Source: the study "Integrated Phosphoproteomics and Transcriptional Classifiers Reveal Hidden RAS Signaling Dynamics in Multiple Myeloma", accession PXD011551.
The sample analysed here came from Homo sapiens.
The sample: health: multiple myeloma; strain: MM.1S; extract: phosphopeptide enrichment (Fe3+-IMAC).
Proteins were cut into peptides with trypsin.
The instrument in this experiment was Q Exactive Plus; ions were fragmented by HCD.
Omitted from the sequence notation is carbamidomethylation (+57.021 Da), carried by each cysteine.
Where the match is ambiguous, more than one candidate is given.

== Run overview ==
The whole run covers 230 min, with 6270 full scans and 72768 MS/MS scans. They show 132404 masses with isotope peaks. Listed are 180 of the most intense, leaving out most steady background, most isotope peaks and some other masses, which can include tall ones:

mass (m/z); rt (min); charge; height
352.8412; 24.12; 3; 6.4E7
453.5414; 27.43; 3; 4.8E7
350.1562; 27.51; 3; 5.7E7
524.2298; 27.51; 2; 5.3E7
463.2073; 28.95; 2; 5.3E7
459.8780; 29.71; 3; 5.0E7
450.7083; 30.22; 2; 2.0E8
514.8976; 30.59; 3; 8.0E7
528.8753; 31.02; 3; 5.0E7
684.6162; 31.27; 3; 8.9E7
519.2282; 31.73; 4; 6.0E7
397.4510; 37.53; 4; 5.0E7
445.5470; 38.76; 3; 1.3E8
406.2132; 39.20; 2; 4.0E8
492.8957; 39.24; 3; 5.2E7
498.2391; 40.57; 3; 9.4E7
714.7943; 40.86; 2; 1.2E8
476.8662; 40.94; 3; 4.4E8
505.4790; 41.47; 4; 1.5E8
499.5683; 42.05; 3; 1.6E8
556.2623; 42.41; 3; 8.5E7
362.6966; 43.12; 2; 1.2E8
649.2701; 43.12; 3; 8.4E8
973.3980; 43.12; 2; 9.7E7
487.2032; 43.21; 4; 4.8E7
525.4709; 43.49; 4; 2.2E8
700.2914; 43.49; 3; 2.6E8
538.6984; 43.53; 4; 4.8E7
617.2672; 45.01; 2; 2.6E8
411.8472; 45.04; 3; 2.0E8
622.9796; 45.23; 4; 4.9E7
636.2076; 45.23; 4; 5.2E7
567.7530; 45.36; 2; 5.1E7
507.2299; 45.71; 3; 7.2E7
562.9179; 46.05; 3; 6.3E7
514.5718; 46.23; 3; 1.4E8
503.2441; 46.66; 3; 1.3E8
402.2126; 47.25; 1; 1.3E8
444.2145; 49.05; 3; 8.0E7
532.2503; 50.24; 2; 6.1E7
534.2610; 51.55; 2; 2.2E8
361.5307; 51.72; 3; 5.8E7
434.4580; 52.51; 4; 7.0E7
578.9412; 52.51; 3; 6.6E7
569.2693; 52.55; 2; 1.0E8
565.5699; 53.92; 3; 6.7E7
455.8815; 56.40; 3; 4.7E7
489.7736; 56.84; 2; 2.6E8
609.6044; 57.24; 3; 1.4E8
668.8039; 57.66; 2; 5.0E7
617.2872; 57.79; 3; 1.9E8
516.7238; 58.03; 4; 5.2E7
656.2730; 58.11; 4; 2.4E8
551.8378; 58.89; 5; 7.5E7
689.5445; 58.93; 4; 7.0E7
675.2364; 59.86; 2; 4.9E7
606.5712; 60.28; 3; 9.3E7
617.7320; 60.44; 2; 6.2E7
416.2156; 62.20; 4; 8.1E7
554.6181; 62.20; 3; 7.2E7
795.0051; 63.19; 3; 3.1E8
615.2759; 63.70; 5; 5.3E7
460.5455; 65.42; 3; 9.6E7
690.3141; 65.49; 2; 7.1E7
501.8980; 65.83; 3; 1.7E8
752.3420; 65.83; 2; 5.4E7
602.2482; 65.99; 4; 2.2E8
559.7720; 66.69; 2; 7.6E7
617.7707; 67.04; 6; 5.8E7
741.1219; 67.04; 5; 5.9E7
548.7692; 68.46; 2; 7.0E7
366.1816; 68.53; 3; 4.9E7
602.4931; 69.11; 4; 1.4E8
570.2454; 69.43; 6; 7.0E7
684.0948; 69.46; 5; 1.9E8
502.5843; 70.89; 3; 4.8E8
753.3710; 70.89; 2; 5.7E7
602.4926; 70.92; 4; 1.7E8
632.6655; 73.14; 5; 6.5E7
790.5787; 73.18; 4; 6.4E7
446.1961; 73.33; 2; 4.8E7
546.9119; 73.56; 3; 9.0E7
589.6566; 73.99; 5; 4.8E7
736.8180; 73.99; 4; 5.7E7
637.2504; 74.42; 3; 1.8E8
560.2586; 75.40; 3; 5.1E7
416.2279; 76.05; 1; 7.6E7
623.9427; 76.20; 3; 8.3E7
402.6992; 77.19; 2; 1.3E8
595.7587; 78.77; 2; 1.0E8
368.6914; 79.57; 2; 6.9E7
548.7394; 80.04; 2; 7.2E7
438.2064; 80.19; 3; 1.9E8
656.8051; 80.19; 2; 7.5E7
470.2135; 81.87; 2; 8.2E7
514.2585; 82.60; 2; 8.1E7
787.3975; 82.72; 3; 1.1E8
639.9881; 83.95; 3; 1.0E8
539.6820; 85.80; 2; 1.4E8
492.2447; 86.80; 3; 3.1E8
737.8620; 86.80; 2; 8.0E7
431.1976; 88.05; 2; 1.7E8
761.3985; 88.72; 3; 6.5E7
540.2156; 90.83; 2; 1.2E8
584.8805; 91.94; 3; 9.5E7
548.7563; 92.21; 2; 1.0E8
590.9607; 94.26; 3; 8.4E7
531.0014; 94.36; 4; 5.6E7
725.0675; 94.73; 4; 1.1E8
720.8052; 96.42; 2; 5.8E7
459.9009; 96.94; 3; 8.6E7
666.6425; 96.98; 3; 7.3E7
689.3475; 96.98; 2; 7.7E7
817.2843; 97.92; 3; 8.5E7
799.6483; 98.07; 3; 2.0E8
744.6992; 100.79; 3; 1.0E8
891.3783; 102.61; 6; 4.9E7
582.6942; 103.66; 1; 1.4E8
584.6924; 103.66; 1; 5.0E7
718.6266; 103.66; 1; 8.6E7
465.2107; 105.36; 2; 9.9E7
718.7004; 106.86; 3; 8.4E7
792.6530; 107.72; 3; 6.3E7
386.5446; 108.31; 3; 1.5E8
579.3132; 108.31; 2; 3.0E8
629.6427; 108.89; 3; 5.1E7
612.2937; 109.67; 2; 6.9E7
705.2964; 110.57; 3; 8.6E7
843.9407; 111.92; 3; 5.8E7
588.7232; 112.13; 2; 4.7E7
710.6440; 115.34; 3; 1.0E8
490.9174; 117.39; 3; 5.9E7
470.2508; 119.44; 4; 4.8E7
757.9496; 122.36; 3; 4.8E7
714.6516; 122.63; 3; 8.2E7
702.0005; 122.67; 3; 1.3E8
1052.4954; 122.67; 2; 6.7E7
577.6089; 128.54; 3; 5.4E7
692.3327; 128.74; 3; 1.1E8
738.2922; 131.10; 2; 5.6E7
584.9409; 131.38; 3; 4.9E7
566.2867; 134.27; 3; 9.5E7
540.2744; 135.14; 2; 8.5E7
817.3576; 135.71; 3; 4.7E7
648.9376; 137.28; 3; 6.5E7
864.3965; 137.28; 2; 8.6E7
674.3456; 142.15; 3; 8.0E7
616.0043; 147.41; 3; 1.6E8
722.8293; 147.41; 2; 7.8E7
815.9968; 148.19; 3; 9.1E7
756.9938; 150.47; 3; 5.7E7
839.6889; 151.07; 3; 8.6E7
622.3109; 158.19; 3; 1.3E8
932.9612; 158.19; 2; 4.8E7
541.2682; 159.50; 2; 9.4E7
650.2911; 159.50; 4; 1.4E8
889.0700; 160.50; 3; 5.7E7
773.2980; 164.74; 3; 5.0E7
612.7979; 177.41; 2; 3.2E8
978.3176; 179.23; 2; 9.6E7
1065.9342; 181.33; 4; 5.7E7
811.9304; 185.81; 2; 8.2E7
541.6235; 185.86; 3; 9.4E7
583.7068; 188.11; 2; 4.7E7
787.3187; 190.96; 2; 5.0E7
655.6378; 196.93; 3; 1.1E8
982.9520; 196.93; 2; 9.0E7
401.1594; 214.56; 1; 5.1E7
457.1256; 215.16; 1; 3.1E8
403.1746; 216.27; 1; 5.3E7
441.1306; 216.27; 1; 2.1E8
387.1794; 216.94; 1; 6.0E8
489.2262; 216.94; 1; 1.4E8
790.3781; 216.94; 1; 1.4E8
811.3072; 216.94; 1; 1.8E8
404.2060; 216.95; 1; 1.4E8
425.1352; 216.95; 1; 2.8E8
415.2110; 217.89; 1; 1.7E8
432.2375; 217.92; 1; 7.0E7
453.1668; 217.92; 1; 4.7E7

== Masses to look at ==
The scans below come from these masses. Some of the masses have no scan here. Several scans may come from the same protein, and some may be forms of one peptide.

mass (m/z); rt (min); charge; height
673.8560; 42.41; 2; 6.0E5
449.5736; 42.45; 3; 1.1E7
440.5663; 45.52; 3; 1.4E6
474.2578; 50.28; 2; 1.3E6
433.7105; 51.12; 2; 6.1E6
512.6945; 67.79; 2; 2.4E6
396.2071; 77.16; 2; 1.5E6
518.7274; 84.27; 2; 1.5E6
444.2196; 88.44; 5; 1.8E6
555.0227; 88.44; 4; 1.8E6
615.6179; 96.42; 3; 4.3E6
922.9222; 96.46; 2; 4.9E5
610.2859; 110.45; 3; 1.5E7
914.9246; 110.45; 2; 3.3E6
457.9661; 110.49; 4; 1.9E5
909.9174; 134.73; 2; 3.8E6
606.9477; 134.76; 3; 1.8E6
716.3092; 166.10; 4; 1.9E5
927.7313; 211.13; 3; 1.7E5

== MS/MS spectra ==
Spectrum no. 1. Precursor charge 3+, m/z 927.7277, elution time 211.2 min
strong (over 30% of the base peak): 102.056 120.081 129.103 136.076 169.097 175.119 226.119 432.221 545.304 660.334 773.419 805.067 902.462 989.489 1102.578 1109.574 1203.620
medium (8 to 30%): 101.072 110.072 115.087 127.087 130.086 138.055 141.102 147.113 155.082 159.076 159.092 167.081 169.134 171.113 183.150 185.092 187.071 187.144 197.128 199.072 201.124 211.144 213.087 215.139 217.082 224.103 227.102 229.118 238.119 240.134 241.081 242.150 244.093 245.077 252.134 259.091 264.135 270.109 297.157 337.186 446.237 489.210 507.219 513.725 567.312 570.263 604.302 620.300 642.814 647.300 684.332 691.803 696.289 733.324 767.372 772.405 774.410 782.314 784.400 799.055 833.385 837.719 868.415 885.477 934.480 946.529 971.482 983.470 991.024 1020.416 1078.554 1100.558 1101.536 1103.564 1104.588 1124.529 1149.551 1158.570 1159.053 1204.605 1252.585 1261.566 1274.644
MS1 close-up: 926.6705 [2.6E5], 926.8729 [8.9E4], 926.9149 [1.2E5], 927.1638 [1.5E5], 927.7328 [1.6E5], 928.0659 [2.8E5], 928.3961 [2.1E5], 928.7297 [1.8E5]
Match: DGPPS[+79.9663]ALGS[+79.9663]RES[+79.9663]LATLSELDLGAER
Certainty: 0.95
From: RAS protein activator like-3 (RASAL3, Q86YV0)
Fragment assignments: y9 at 989.489, y5 at 545.304, y7 at 773.419, y6 at 660.334, y10 at 1102.578, y8 at 902.462, y11 at 1203.620, y1 at 175.119, y4 at 432.221, Imm-E at 102.056, b3 at 270.109, y18-H3PO4^2 at 983.470, b7-H3PO4 at 620.300, y12 at 1274.644, internal ALG at 242.150, y20^2 at 1124.529, internal GPP at 252.134, y15-H2O^2 at 833.385, b6-H3PO4 at 507.219, y9-H2O at 971.482

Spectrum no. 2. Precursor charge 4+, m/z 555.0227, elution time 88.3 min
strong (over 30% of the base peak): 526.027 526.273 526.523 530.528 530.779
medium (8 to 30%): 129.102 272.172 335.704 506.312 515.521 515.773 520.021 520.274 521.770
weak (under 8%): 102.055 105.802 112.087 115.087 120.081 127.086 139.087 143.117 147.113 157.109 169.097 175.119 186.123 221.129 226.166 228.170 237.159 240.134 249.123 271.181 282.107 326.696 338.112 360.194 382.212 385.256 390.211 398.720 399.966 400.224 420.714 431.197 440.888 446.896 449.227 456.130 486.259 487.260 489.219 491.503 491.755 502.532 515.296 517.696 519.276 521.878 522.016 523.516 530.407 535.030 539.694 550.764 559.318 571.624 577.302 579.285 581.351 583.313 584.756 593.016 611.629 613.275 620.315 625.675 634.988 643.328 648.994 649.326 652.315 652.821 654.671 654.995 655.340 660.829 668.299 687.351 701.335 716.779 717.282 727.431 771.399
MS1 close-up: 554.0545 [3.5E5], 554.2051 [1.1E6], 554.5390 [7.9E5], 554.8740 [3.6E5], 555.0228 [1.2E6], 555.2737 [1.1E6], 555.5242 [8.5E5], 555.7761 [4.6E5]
Match: RS[+79.9663]ESWARPRPDEERPLR
Certainty: 0.55
Alternatives: RSES[+79.9663]WARPRPDEERPLR, 0.35
Positional isomers that this scan does not fully resolve.
From: RAS protein activator like-3 (RASAL3, Q86YV0)
Fragment assignments (top candidate): precursor-H3PO4^4 at 530.528, precursor-H3PO4^4 iso1 at 530.779, y5^2 at 335.704, y1 at 175.119, y6^2 at 400.224, b11-H3PO4^2 at 660.829, Imm-R-NH3 at 112.087, precursor-NH3^4 at 550.764, y1-H2O at 157.109, Imm-E at 102.055, y4^2 at 271.181, y3 at 385.256, y7-NH3^2 at 449.227, y5-H2O^2 at 326.696

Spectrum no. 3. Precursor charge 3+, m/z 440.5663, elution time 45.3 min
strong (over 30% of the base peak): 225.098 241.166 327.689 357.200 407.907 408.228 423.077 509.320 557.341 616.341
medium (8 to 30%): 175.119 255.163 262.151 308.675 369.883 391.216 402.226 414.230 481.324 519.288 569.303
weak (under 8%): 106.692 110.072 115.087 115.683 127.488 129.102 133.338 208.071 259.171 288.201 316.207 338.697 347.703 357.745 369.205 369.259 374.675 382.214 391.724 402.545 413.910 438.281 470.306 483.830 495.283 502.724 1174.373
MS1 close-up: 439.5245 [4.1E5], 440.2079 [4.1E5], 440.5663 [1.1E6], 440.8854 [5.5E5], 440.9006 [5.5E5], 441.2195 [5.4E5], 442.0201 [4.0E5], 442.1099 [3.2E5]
Match: RVLS[+79.9663]APPKESR
Certainty: 0.99
From: RAS protein activator like-3 (RASAL3, Q86YV0)
Fragment assignments: b5-H3PO4 at 509.320, precursor-H3PO4^3 at 407.907, y5 at 616.341, y6^2 at 357.200, y1 at 175.119, y4 at 519.288, y2 at 262.151, b5-H3PO4^2 at 255.163, y5^2 at 308.675, b4-H3PO4 at 438.281, b3 at 369.259

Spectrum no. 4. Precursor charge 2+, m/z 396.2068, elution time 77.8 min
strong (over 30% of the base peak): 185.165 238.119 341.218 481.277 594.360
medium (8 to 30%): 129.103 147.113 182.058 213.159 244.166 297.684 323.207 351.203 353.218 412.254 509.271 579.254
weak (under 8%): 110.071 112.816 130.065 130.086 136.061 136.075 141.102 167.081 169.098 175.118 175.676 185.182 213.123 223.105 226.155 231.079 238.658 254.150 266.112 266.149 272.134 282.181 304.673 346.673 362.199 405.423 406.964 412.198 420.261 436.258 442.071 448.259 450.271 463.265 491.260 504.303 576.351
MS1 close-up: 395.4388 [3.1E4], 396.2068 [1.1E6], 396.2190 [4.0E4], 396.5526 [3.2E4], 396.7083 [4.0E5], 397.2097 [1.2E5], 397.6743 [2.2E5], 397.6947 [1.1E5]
Match: VLS[+79.9663]APPK
Certainty: 0.99
From: RAS protein activator like-3 (RASAL3, Q86YV0)
Fragment assignments: y3 at 341.218, y6-H3PO4 at 594.360, y5-H3PO4 at 481.277, a2 at 185.165, y2 at 244.166, b4-H3PO4 at 353.218, y3-H2O at 323.207, b2 at 213.159, y6-H3PO4^2 at 297.684, y1-H2O at 129.103, y5 at 579.254, y1 at 147.113, y4 at 412.254, y1-NH3 at 130.086, y2-H2O at 226.155, b3-H3PO4 at 282.181, b5-H3PO4 at 450.271, y6^2 at 346.673, internal APP at 266.149, internal AP-CO at 141.102, internal AP at 169.098

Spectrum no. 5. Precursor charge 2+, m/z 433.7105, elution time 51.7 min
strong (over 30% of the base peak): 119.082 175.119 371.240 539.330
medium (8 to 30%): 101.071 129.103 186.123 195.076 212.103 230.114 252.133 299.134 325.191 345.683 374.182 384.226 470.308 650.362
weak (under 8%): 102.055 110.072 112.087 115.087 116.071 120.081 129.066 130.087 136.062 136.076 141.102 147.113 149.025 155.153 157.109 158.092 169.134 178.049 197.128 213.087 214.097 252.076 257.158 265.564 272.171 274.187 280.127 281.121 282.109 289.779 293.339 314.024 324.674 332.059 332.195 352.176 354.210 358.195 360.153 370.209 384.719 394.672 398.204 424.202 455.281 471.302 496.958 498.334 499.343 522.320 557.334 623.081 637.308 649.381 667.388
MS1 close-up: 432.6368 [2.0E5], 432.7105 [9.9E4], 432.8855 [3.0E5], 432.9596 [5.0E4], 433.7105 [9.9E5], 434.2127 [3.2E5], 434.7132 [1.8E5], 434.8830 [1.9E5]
Match: TQS[+79.9663]VPVR
Certainty: 0.99
From: RAS protein activator like-3 (RASAL3, Q86YV0)
Fragment assignments: y5-H3PO4 at 539.330, y3 at 371.240, y1 at 175.119, y4 at 470.308, b2 at 230.114, b3-H3PO4 at 299.134, Imm-Q at 101.071, b2-H2O at 212.103, y6-H2O^2 at 374.182, y3-NH3 at 354.210, y6-H3PO4 at 667.388, Imm-R-NH3 at 112.087, y1-NH3 at 158.092, y5 at 637.308, b4-H3PO4 at 398.204, y2 at 274.187, internal VP-CO at 169.134, precursor-H3PO4^2 at 384.719, b2-NH3 at 213.087, y2-NH3 at 257.158, internal VP at 197.128, y1-H2O at 157.109

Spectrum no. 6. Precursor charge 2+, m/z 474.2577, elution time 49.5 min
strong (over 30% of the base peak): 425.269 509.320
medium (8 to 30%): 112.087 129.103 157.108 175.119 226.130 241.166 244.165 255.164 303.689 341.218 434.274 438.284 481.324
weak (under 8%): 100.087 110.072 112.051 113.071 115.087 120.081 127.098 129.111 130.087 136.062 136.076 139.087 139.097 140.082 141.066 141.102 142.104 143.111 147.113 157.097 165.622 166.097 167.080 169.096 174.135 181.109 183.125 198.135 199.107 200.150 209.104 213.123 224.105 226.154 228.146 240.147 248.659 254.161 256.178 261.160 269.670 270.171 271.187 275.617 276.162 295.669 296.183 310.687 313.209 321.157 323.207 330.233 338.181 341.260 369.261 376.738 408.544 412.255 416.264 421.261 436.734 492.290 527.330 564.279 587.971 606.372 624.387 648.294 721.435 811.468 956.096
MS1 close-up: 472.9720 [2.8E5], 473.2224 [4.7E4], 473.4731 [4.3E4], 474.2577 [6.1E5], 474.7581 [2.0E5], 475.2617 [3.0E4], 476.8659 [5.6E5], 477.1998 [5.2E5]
Compared with scan 4, this peptide measures about 156.10 Da heavier. Shared peaks include that scan's y1, y2, y3 and y4. Shifted by that mass: scan 4's b2 to 369.261 (b3 here).
Match: RVLS[+79.9663]APPK
Certainty: 0.99
From: RAS protein activator like-3 (RASAL3, Q86YV0)
Fragment assignments: precursor-H3PO4^2 at 425.269, b5-H3PO4 at 509.320, y3 at 341.218, y2 at 244.165, Imm-R-NH3 at 112.087, b4-H3PO4 at 438.284, y1-H2O at 129.103, b6-H3PO4^2 at 303.689, b5-H3PO4^2 at 255.164, b6-H3PO4 at 606.372, y2-H2O at 226.154, y1 at 147.113, y4 at 412.255, y3-H2O at 323.207, b3 at 369.261, internal AP-CO at 141.102, y1-NH3 at 130.087, internal AP at 169.096, b2 at 256.178

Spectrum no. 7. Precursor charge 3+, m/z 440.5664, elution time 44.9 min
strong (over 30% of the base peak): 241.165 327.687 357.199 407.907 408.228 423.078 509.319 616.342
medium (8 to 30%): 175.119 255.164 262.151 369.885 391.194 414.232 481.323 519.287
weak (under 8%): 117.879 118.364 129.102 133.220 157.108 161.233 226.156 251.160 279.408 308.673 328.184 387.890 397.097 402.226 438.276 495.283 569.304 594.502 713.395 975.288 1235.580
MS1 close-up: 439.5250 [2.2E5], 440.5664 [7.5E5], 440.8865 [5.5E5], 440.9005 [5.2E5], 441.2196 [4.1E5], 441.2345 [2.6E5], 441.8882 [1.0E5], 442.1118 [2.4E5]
Same precursor as scan 3 and at about the same time. Recurring here: scan 3's y1, y2, y4, y5, y5^2 and y6^2.
Match: RVLS[+79.9663]APPKESR
Certainty: 0.99
From: RAS protein activator like-3 (RASAL3, Q86YV0)
Fragment assignments: b5-H3PO4 at 509.319, precursor-H3PO4^3 at 407.907, y5 at 616.342, y6^2 at 357.199, y2 at 262.151, y3 at 391.194, y1 at 175.119, y4 at 519.287, b5-H3PO4^2 at 255.164, y6 at 713.395, y5^2 at 308.673, internal PK at 226.156, b4-H3PO4 at 438.276, y1-H2O at 157.108

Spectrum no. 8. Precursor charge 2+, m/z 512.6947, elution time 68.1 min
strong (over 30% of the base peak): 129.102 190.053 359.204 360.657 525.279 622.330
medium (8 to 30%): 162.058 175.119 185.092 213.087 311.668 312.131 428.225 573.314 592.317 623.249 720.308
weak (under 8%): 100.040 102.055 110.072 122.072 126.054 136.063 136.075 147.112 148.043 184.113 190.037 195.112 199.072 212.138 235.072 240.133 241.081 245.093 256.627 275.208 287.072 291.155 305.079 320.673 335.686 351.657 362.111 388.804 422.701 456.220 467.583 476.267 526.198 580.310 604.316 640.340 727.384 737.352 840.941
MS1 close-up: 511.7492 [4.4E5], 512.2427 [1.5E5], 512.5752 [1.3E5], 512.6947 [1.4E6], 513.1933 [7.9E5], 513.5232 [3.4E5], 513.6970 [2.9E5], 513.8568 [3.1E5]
Match: [+42.0106]-M[+15.9949]DPPS[+79.9663]PSR
Certainty: 0.99
From: RAS protein activator like-3 (RASAL3, Q86YV0)
Fragment assignments: b1 at 190.053, y6-H3PO4 at 622.330, y5-H3PO4 at 525.279, y6^2 at 360.657, y3 at 359.204, y6 at 720.308, y4-H3PO4 at 428.225, y6-H3PO4^2 at 311.668, y1 at 175.119, internal PS at 185.092, y5^2 at 312.131, a1 at 162.058, internal DP at 213.087, y5 at 623.249, b2-CH4SO at 241.081, b2 at 305.079, internal PP at 195.112, y7-H3PO4 at 737.352, y4 at 526.198, internal PPS[+79.9663] at 362.111, b2-H2O at 287.072

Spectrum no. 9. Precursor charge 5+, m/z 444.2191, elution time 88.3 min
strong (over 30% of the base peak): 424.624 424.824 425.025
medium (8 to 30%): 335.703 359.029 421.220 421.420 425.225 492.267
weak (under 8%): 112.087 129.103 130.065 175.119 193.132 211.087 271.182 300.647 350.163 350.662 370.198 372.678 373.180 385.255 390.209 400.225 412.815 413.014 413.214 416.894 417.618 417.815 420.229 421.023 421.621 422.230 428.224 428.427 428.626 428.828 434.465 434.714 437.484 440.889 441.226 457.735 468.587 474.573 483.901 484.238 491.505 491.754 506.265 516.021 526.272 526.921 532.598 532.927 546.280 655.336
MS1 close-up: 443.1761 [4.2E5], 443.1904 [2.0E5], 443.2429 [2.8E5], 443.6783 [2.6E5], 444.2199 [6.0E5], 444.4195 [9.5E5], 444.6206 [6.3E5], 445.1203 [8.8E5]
Match: RSES[+79.9663]WARPRPDEERPLR
Certainty: 0.80
Alternatives: RS[+79.9663]ESWARPRPDEERPLR, 0.20
Positional isomers that this scan does not fully resolve.
From: RAS protein activator like-3 (RASAL3, Q86YV0)
Fragment assignments (top candidate): precursor-H3PO4^5 iso1 at 424.824, precursor-H3PO4^5 at 424.624, precursor-H3PO4^5 iso2 at 425.025, y5^2 at 335.703, precursor-H3PO4^5 iso3 at 425.225, y6^2 at 400.225, y10^3 at 422.230, y1 at 175.119, y3 at 385.255, b3 at 373.180, y8^2 at 506.265, Imm-R-NH3 at 112.087, y4^2 at 271.182, b6-H3PO4^2 at 350.163, y3^2 at 193.132, y7^2 at 457.735

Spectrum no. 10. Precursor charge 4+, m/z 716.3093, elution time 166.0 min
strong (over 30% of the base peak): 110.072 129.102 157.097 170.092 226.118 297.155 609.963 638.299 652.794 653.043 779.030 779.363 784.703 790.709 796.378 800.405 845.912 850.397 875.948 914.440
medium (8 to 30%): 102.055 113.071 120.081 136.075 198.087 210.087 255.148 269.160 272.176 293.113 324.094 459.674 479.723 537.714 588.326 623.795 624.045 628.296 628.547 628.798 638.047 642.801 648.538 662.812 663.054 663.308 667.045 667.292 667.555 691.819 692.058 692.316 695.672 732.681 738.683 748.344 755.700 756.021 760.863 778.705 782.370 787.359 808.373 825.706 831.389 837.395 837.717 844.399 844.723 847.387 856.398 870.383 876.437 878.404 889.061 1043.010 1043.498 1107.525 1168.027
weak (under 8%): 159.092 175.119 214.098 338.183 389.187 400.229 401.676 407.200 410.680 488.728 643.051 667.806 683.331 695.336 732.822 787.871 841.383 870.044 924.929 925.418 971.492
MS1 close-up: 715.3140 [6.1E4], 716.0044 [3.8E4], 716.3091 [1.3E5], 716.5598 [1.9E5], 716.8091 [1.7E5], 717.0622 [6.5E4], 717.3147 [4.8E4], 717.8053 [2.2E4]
Match: VGS[+79.9663]ASS[+79.9663]EGSIHVAMGNFRDPDRMPGK
Certainty: 0.45
Alternatives: VGS[+79.9663]AS[+79.9663]SEGSIHVAMGNFRDPDRMPGK, 0.45
Positional isomers that this scan does not fully resolve.
From: RAS protein activator like-3 (RASAL3, Q86YV0)
Fragment assignments (top candidate): y14^2 at 796.378, y15^2 at 845.912, Imm-H at 110.072, y7 at 800.405, a2 at 129.102, y16^2 at 914.440, b3-H3PO4 at 226.118, b2 at 157.097, y16^3 at 609.963, b4-H3PO4 at 297.155, y13^2 at 760.863, y20^3 at 738.683, y19^2 at 1043.010, Imm-E at 102.055, y5 at 588.326, b3 at 324.094, Imm-F at 120.081, y19^3 at 695.672, y15-NH3^2 at 837.395, precursor-H3PO4^4 at 691.819, b11-H3PO4^2 at 537.714, y20^2 at 1107.525, y14-H2O^2 at 787.359, y12^2 at 695.336, b18-H3PO4^2 at 925.418, y14-NH3^2 at 787.871, internal SIH at 338.183

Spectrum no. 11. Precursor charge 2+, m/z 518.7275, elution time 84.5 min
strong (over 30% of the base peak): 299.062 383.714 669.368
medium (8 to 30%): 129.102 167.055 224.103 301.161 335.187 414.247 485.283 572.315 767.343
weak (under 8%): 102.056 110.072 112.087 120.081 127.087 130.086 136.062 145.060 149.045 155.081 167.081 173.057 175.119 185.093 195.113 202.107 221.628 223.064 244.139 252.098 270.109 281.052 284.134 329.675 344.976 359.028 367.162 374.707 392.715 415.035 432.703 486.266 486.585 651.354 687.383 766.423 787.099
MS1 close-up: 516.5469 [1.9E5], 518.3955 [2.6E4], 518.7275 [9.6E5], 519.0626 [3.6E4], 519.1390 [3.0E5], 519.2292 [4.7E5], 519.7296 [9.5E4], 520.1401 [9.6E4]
Match: DGPPSALGS[+79.9663]R
Certainty: 0.99
From: RAS protein activator like-3 (RASAL3, Q86YV0)
Fragment assignments: y8-H3PO4^2 at 383.714, y7-H3PO4 at 669.368, y7-H3PO4^2 at 335.187, y6-H3PO4 at 572.315, y4-H3PO4 at 414.247, y5-H3PO4 at 485.283, y3-H3PO4 at 301.161, y7 at 767.343, b3 at 270.109, y1 at 175.119, internal GP-CO at 127.087, b3-H2O at 252.098, y8^2 at 432.703, internal GP at 155.081, b2 at 173.057, internal PS-H2O at 167.081, Imm-R-NH3 at 112.087, y8-H3PO4 at 766.423, b4 at 367.162, internal PP at 195.113, internal PS at 185.093, a2 at 145.060, y2-H3PO4 at 244.139

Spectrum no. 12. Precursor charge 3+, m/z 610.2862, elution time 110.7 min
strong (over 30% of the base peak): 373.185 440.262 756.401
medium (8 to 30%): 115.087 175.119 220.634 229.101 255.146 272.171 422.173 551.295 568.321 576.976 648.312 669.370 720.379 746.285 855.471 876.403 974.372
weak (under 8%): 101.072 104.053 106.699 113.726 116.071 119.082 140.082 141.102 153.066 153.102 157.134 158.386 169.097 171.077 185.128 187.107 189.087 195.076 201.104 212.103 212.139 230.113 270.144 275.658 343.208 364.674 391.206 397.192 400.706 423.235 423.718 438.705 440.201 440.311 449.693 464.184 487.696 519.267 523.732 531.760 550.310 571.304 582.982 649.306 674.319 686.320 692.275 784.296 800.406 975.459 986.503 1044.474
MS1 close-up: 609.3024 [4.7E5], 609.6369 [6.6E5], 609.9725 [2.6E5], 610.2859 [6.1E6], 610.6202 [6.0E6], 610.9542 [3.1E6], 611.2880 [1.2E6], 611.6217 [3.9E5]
Match: ALS[+79.9663]HQEPMVSTQPAPR
Certainty: 0.99
From: RAS protein activator like-3 (RASAL3, Q86YV0)
Fragment assignments: y4 at 440.262, y7 at 756.401, b7-H3PO4^2 at 373.185, b7^2 at 422.173, b8-H3PO4 at 876.403, b6-H3PO4 at 648.312, y6 at 669.370, y5 at 568.321, y2-NH3 at 255.146, y8 at 855.471, b6 at 746.285, y2 at 272.171, internal PM at 229.101, b8 at 974.372, y4^2 at 220.634, y5-NH3 at 551.295, y1 at 175.119, internal TQ at 230.113, internal ST-H2O at 171.077, internal ST at 189.087, b5-H3PO4 at 519.267, y3 at 343.208, Imm-Q at 101.072, y4-NH3 at 423.235, a2 at 157.134, b2 at 185.128, internal PM-CO at 201.104, internal PA at 169.097, b8^2 at 487.696, y9 at 986.503, internal PA-CO at 141.102, internal TQ-H2O at 212.103, internal VS at 187.107, b8-H3PO4^2 at 438.705, b4-H3PO4 at 391.206, b10-H3PO4^2 at 531.760, Imm-M at 104.053

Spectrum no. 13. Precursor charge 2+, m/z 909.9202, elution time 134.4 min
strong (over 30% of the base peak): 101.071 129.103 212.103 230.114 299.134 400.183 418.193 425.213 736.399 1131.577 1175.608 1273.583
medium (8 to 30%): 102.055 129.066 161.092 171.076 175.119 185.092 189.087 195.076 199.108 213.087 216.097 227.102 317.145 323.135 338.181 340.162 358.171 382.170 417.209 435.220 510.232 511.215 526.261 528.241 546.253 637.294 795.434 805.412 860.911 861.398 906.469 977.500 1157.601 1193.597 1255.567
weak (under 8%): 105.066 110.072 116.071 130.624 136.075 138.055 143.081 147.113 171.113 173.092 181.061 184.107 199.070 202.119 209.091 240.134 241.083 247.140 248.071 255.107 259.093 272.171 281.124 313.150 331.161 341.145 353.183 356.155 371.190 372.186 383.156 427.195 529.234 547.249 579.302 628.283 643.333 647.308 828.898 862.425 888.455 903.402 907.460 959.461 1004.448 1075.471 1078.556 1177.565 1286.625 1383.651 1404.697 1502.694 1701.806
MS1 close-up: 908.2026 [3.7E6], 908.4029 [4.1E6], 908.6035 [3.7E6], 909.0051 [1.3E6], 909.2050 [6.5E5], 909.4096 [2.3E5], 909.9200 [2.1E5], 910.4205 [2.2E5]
Match: TSQTQPTATS[+79.9663]PLTSYR
Certainty: 0.99
From: RAS protein activator like-3 (RASAL3, Q86YV0)
Fragment assignments: y11-H3PO4 at 1175.608, Imm-Q at 101.071, y6 at 736.399, y11 at 1273.583, b4-H2O at 400.183, internal QT at 230.114, b4 at 418.193, internal QT-H2O at 212.103, y3 at 425.213, b3-H2O at 299.134, b3 at 317.145, y1 at 175.119, b5-H2O at 528.241, y4 at 526.261, y8-H3PO4 at 906.469, y11-H2O at 1255.567, internal QTQ-H2O at 340.162, internal QTQ at 358.171, b2 at 189.087, internal PT at 199.108, b5 at 546.253, y11^2 at 637.294, y7-H3PO4 at 805.412, y2 at 338.181, internal SQ at 216.097, b2-H2O at 171.076, a2 at 161.092, y9-H3PO4 at 977.500, y11-H2O^2 at 628.283, internal QT-CO at 202.119, y9 at 1075.471, y10-H3PO4 at 1078.556, y13-H3PO4 at 1404.697, Imm-Y at 136.075, internal PT-CO at 171.113, y13 at 1502.694, internal PTAT at 371.190, y8 at 1004.448, y7 at 903.402, internal TA at 173.092

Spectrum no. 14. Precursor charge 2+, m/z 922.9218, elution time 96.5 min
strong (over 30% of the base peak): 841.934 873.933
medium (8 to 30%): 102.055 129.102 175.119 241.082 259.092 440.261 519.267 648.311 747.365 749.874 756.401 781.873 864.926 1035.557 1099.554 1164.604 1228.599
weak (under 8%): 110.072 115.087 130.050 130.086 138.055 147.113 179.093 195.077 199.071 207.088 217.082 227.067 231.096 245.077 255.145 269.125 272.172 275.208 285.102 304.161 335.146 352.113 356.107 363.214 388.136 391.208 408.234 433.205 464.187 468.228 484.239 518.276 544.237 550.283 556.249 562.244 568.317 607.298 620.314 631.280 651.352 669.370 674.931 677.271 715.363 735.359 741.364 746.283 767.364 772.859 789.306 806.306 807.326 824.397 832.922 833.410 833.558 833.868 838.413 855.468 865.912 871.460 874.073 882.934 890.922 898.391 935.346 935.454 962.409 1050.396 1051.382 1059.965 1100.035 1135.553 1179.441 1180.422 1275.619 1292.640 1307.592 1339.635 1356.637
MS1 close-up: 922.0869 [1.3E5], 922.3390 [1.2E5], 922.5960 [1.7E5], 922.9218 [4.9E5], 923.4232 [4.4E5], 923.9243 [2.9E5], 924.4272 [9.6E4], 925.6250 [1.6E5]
Compared with scan 12, the neutral mass is about 15.99 Da heavier. The peaks in common include that scan's b6, y1, y2, y4, y5, y6, y7 and y8.
Match: ALS[+79.9663]HQEPM[+15.9949]VSTQPAPR
Certainty: 0.99
From: RAS protein activator like-3 (RASAL3, Q86YV0)
Fragment assignments: precursor-H3PO4^2 at 873.933, y10-CH4SO at 1035.557, y10 at 1099.554, y14-H3PO4^2 at 781.873, b6-H3PO4 at 648.311, Imm-E at 102.055, b5-H3PO4 at 519.267, y4 at 440.261, y13^2 at 747.365, y11 at 1228.599, y7 at 756.401, y11-CH4SO at 1164.604, y1 at 175.119, y13-CH4SO^2 at 715.363, b4-H3PO4 at 391.208, y2 at 272.172, Imm-H at 110.072, y15-H3PO4^2 at 838.413, b6 at 746.283, precursor-CH4SO^2 at 890.922, y10^2 at 550.283, y2-NH3 at 255.145, y5 at 568.317, y8 at 855.468, y6 at 669.370, b12-H3PO4 at 1307.592, y12-NH3 at 1339.635, y6-H2O at 651.352

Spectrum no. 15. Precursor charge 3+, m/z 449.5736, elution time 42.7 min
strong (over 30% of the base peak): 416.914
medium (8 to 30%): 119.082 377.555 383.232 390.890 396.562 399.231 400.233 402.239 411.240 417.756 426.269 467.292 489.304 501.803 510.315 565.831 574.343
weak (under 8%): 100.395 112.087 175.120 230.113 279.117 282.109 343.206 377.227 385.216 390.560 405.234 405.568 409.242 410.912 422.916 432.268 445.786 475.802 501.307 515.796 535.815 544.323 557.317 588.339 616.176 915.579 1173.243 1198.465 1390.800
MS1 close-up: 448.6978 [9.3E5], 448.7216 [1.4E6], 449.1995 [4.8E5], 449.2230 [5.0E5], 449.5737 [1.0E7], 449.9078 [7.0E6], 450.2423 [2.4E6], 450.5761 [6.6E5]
Match: TQS[+79.9663]VPVRRPAR
Certainty: 0.99
From: RAS protein activator like-3 (RASAL3, Q86YV0)
Fragment assignments: precursor-H3PO4^3 at 416.914, y9-H3PO4^2 at 510.315, y7-NH3^2 at 417.756, y7^2 at 426.269, y10-H3PO4^2 at 574.343, y8-NH3^2 at 467.292, b2 at 230.113, y8^2 at 475.802, y3 at 343.206, y1 at 175.120, Imm-R-NH3 at 112.087

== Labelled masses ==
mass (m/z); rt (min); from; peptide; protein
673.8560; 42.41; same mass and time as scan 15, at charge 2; TQS[+79.9663]VPVRRPAR; RASAL3
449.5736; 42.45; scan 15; TQS[+79.9663]VPVRRPAR; RASAL3
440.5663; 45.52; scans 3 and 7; RVLS[+79.9663]APPKESR; RASAL3
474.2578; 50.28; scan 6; RVLS[+79.9663]APPK; RASAL3
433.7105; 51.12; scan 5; TQS[+79.9663]VPVR; RASAL3
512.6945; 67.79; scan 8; [+42.0106]-M[+15.9949]DPPS[+79.9663]PSR; RASAL3
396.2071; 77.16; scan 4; VLS[+79.9663]APPK; RASAL3
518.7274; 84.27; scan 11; DGPPSALGS[+79.9663]R; RASAL3
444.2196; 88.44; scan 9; RSES[+79.9663]WARPRPDEERPLR (site uncertain); RASAL3
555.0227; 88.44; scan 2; RS[+79.9663]ESWARPRPDEERPLR (site uncertain); RASAL3
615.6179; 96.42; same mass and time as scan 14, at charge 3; ALS[+79.9663]HQEPM[+15.9949]VSTQPAPR; RASAL3
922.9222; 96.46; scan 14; ALS[+79.9663]HQEPM[+15.9949]VSTQPAPR; RASAL3
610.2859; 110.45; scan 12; ALS[+79.9663]HQEPMVSTQPAPR; RASAL3
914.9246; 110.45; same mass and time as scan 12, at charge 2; ALS[+79.9663]HQEPMVSTQPAPR; RASAL3
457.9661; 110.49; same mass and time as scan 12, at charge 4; ALS[+79.9663]HQEPMVSTQPAPR; RASAL3
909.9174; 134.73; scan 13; TSQTQPTATS[+79.9663]PLTSYR; RASAL3
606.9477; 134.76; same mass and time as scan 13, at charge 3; TSQTQPTATS[+79.9663]PLTSYR; RASAL3
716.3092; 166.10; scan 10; VGS[+79.9663]ASS[+79.9663]EGSIHVAMGNFRDPDRMPGK (site uncertain); RASAL3
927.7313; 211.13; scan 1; DGPPS[+79.9663]ALGS[+79.9663]RES[+79.9663]LATLSELDLGAER; RASAL3

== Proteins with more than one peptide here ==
- Scans 1, 2, 3, 4, 5, 6, 7, 8, 9, 10, 11, 12, 13, 14 and 15: 12 peptides of RAS protein activator like-3 (RASAL3, Q86YV0). These scans cover residues 1-24, 49-64, 69-79, 162-187, 220-244, 793-809 and 817-827 of its 1011 residues.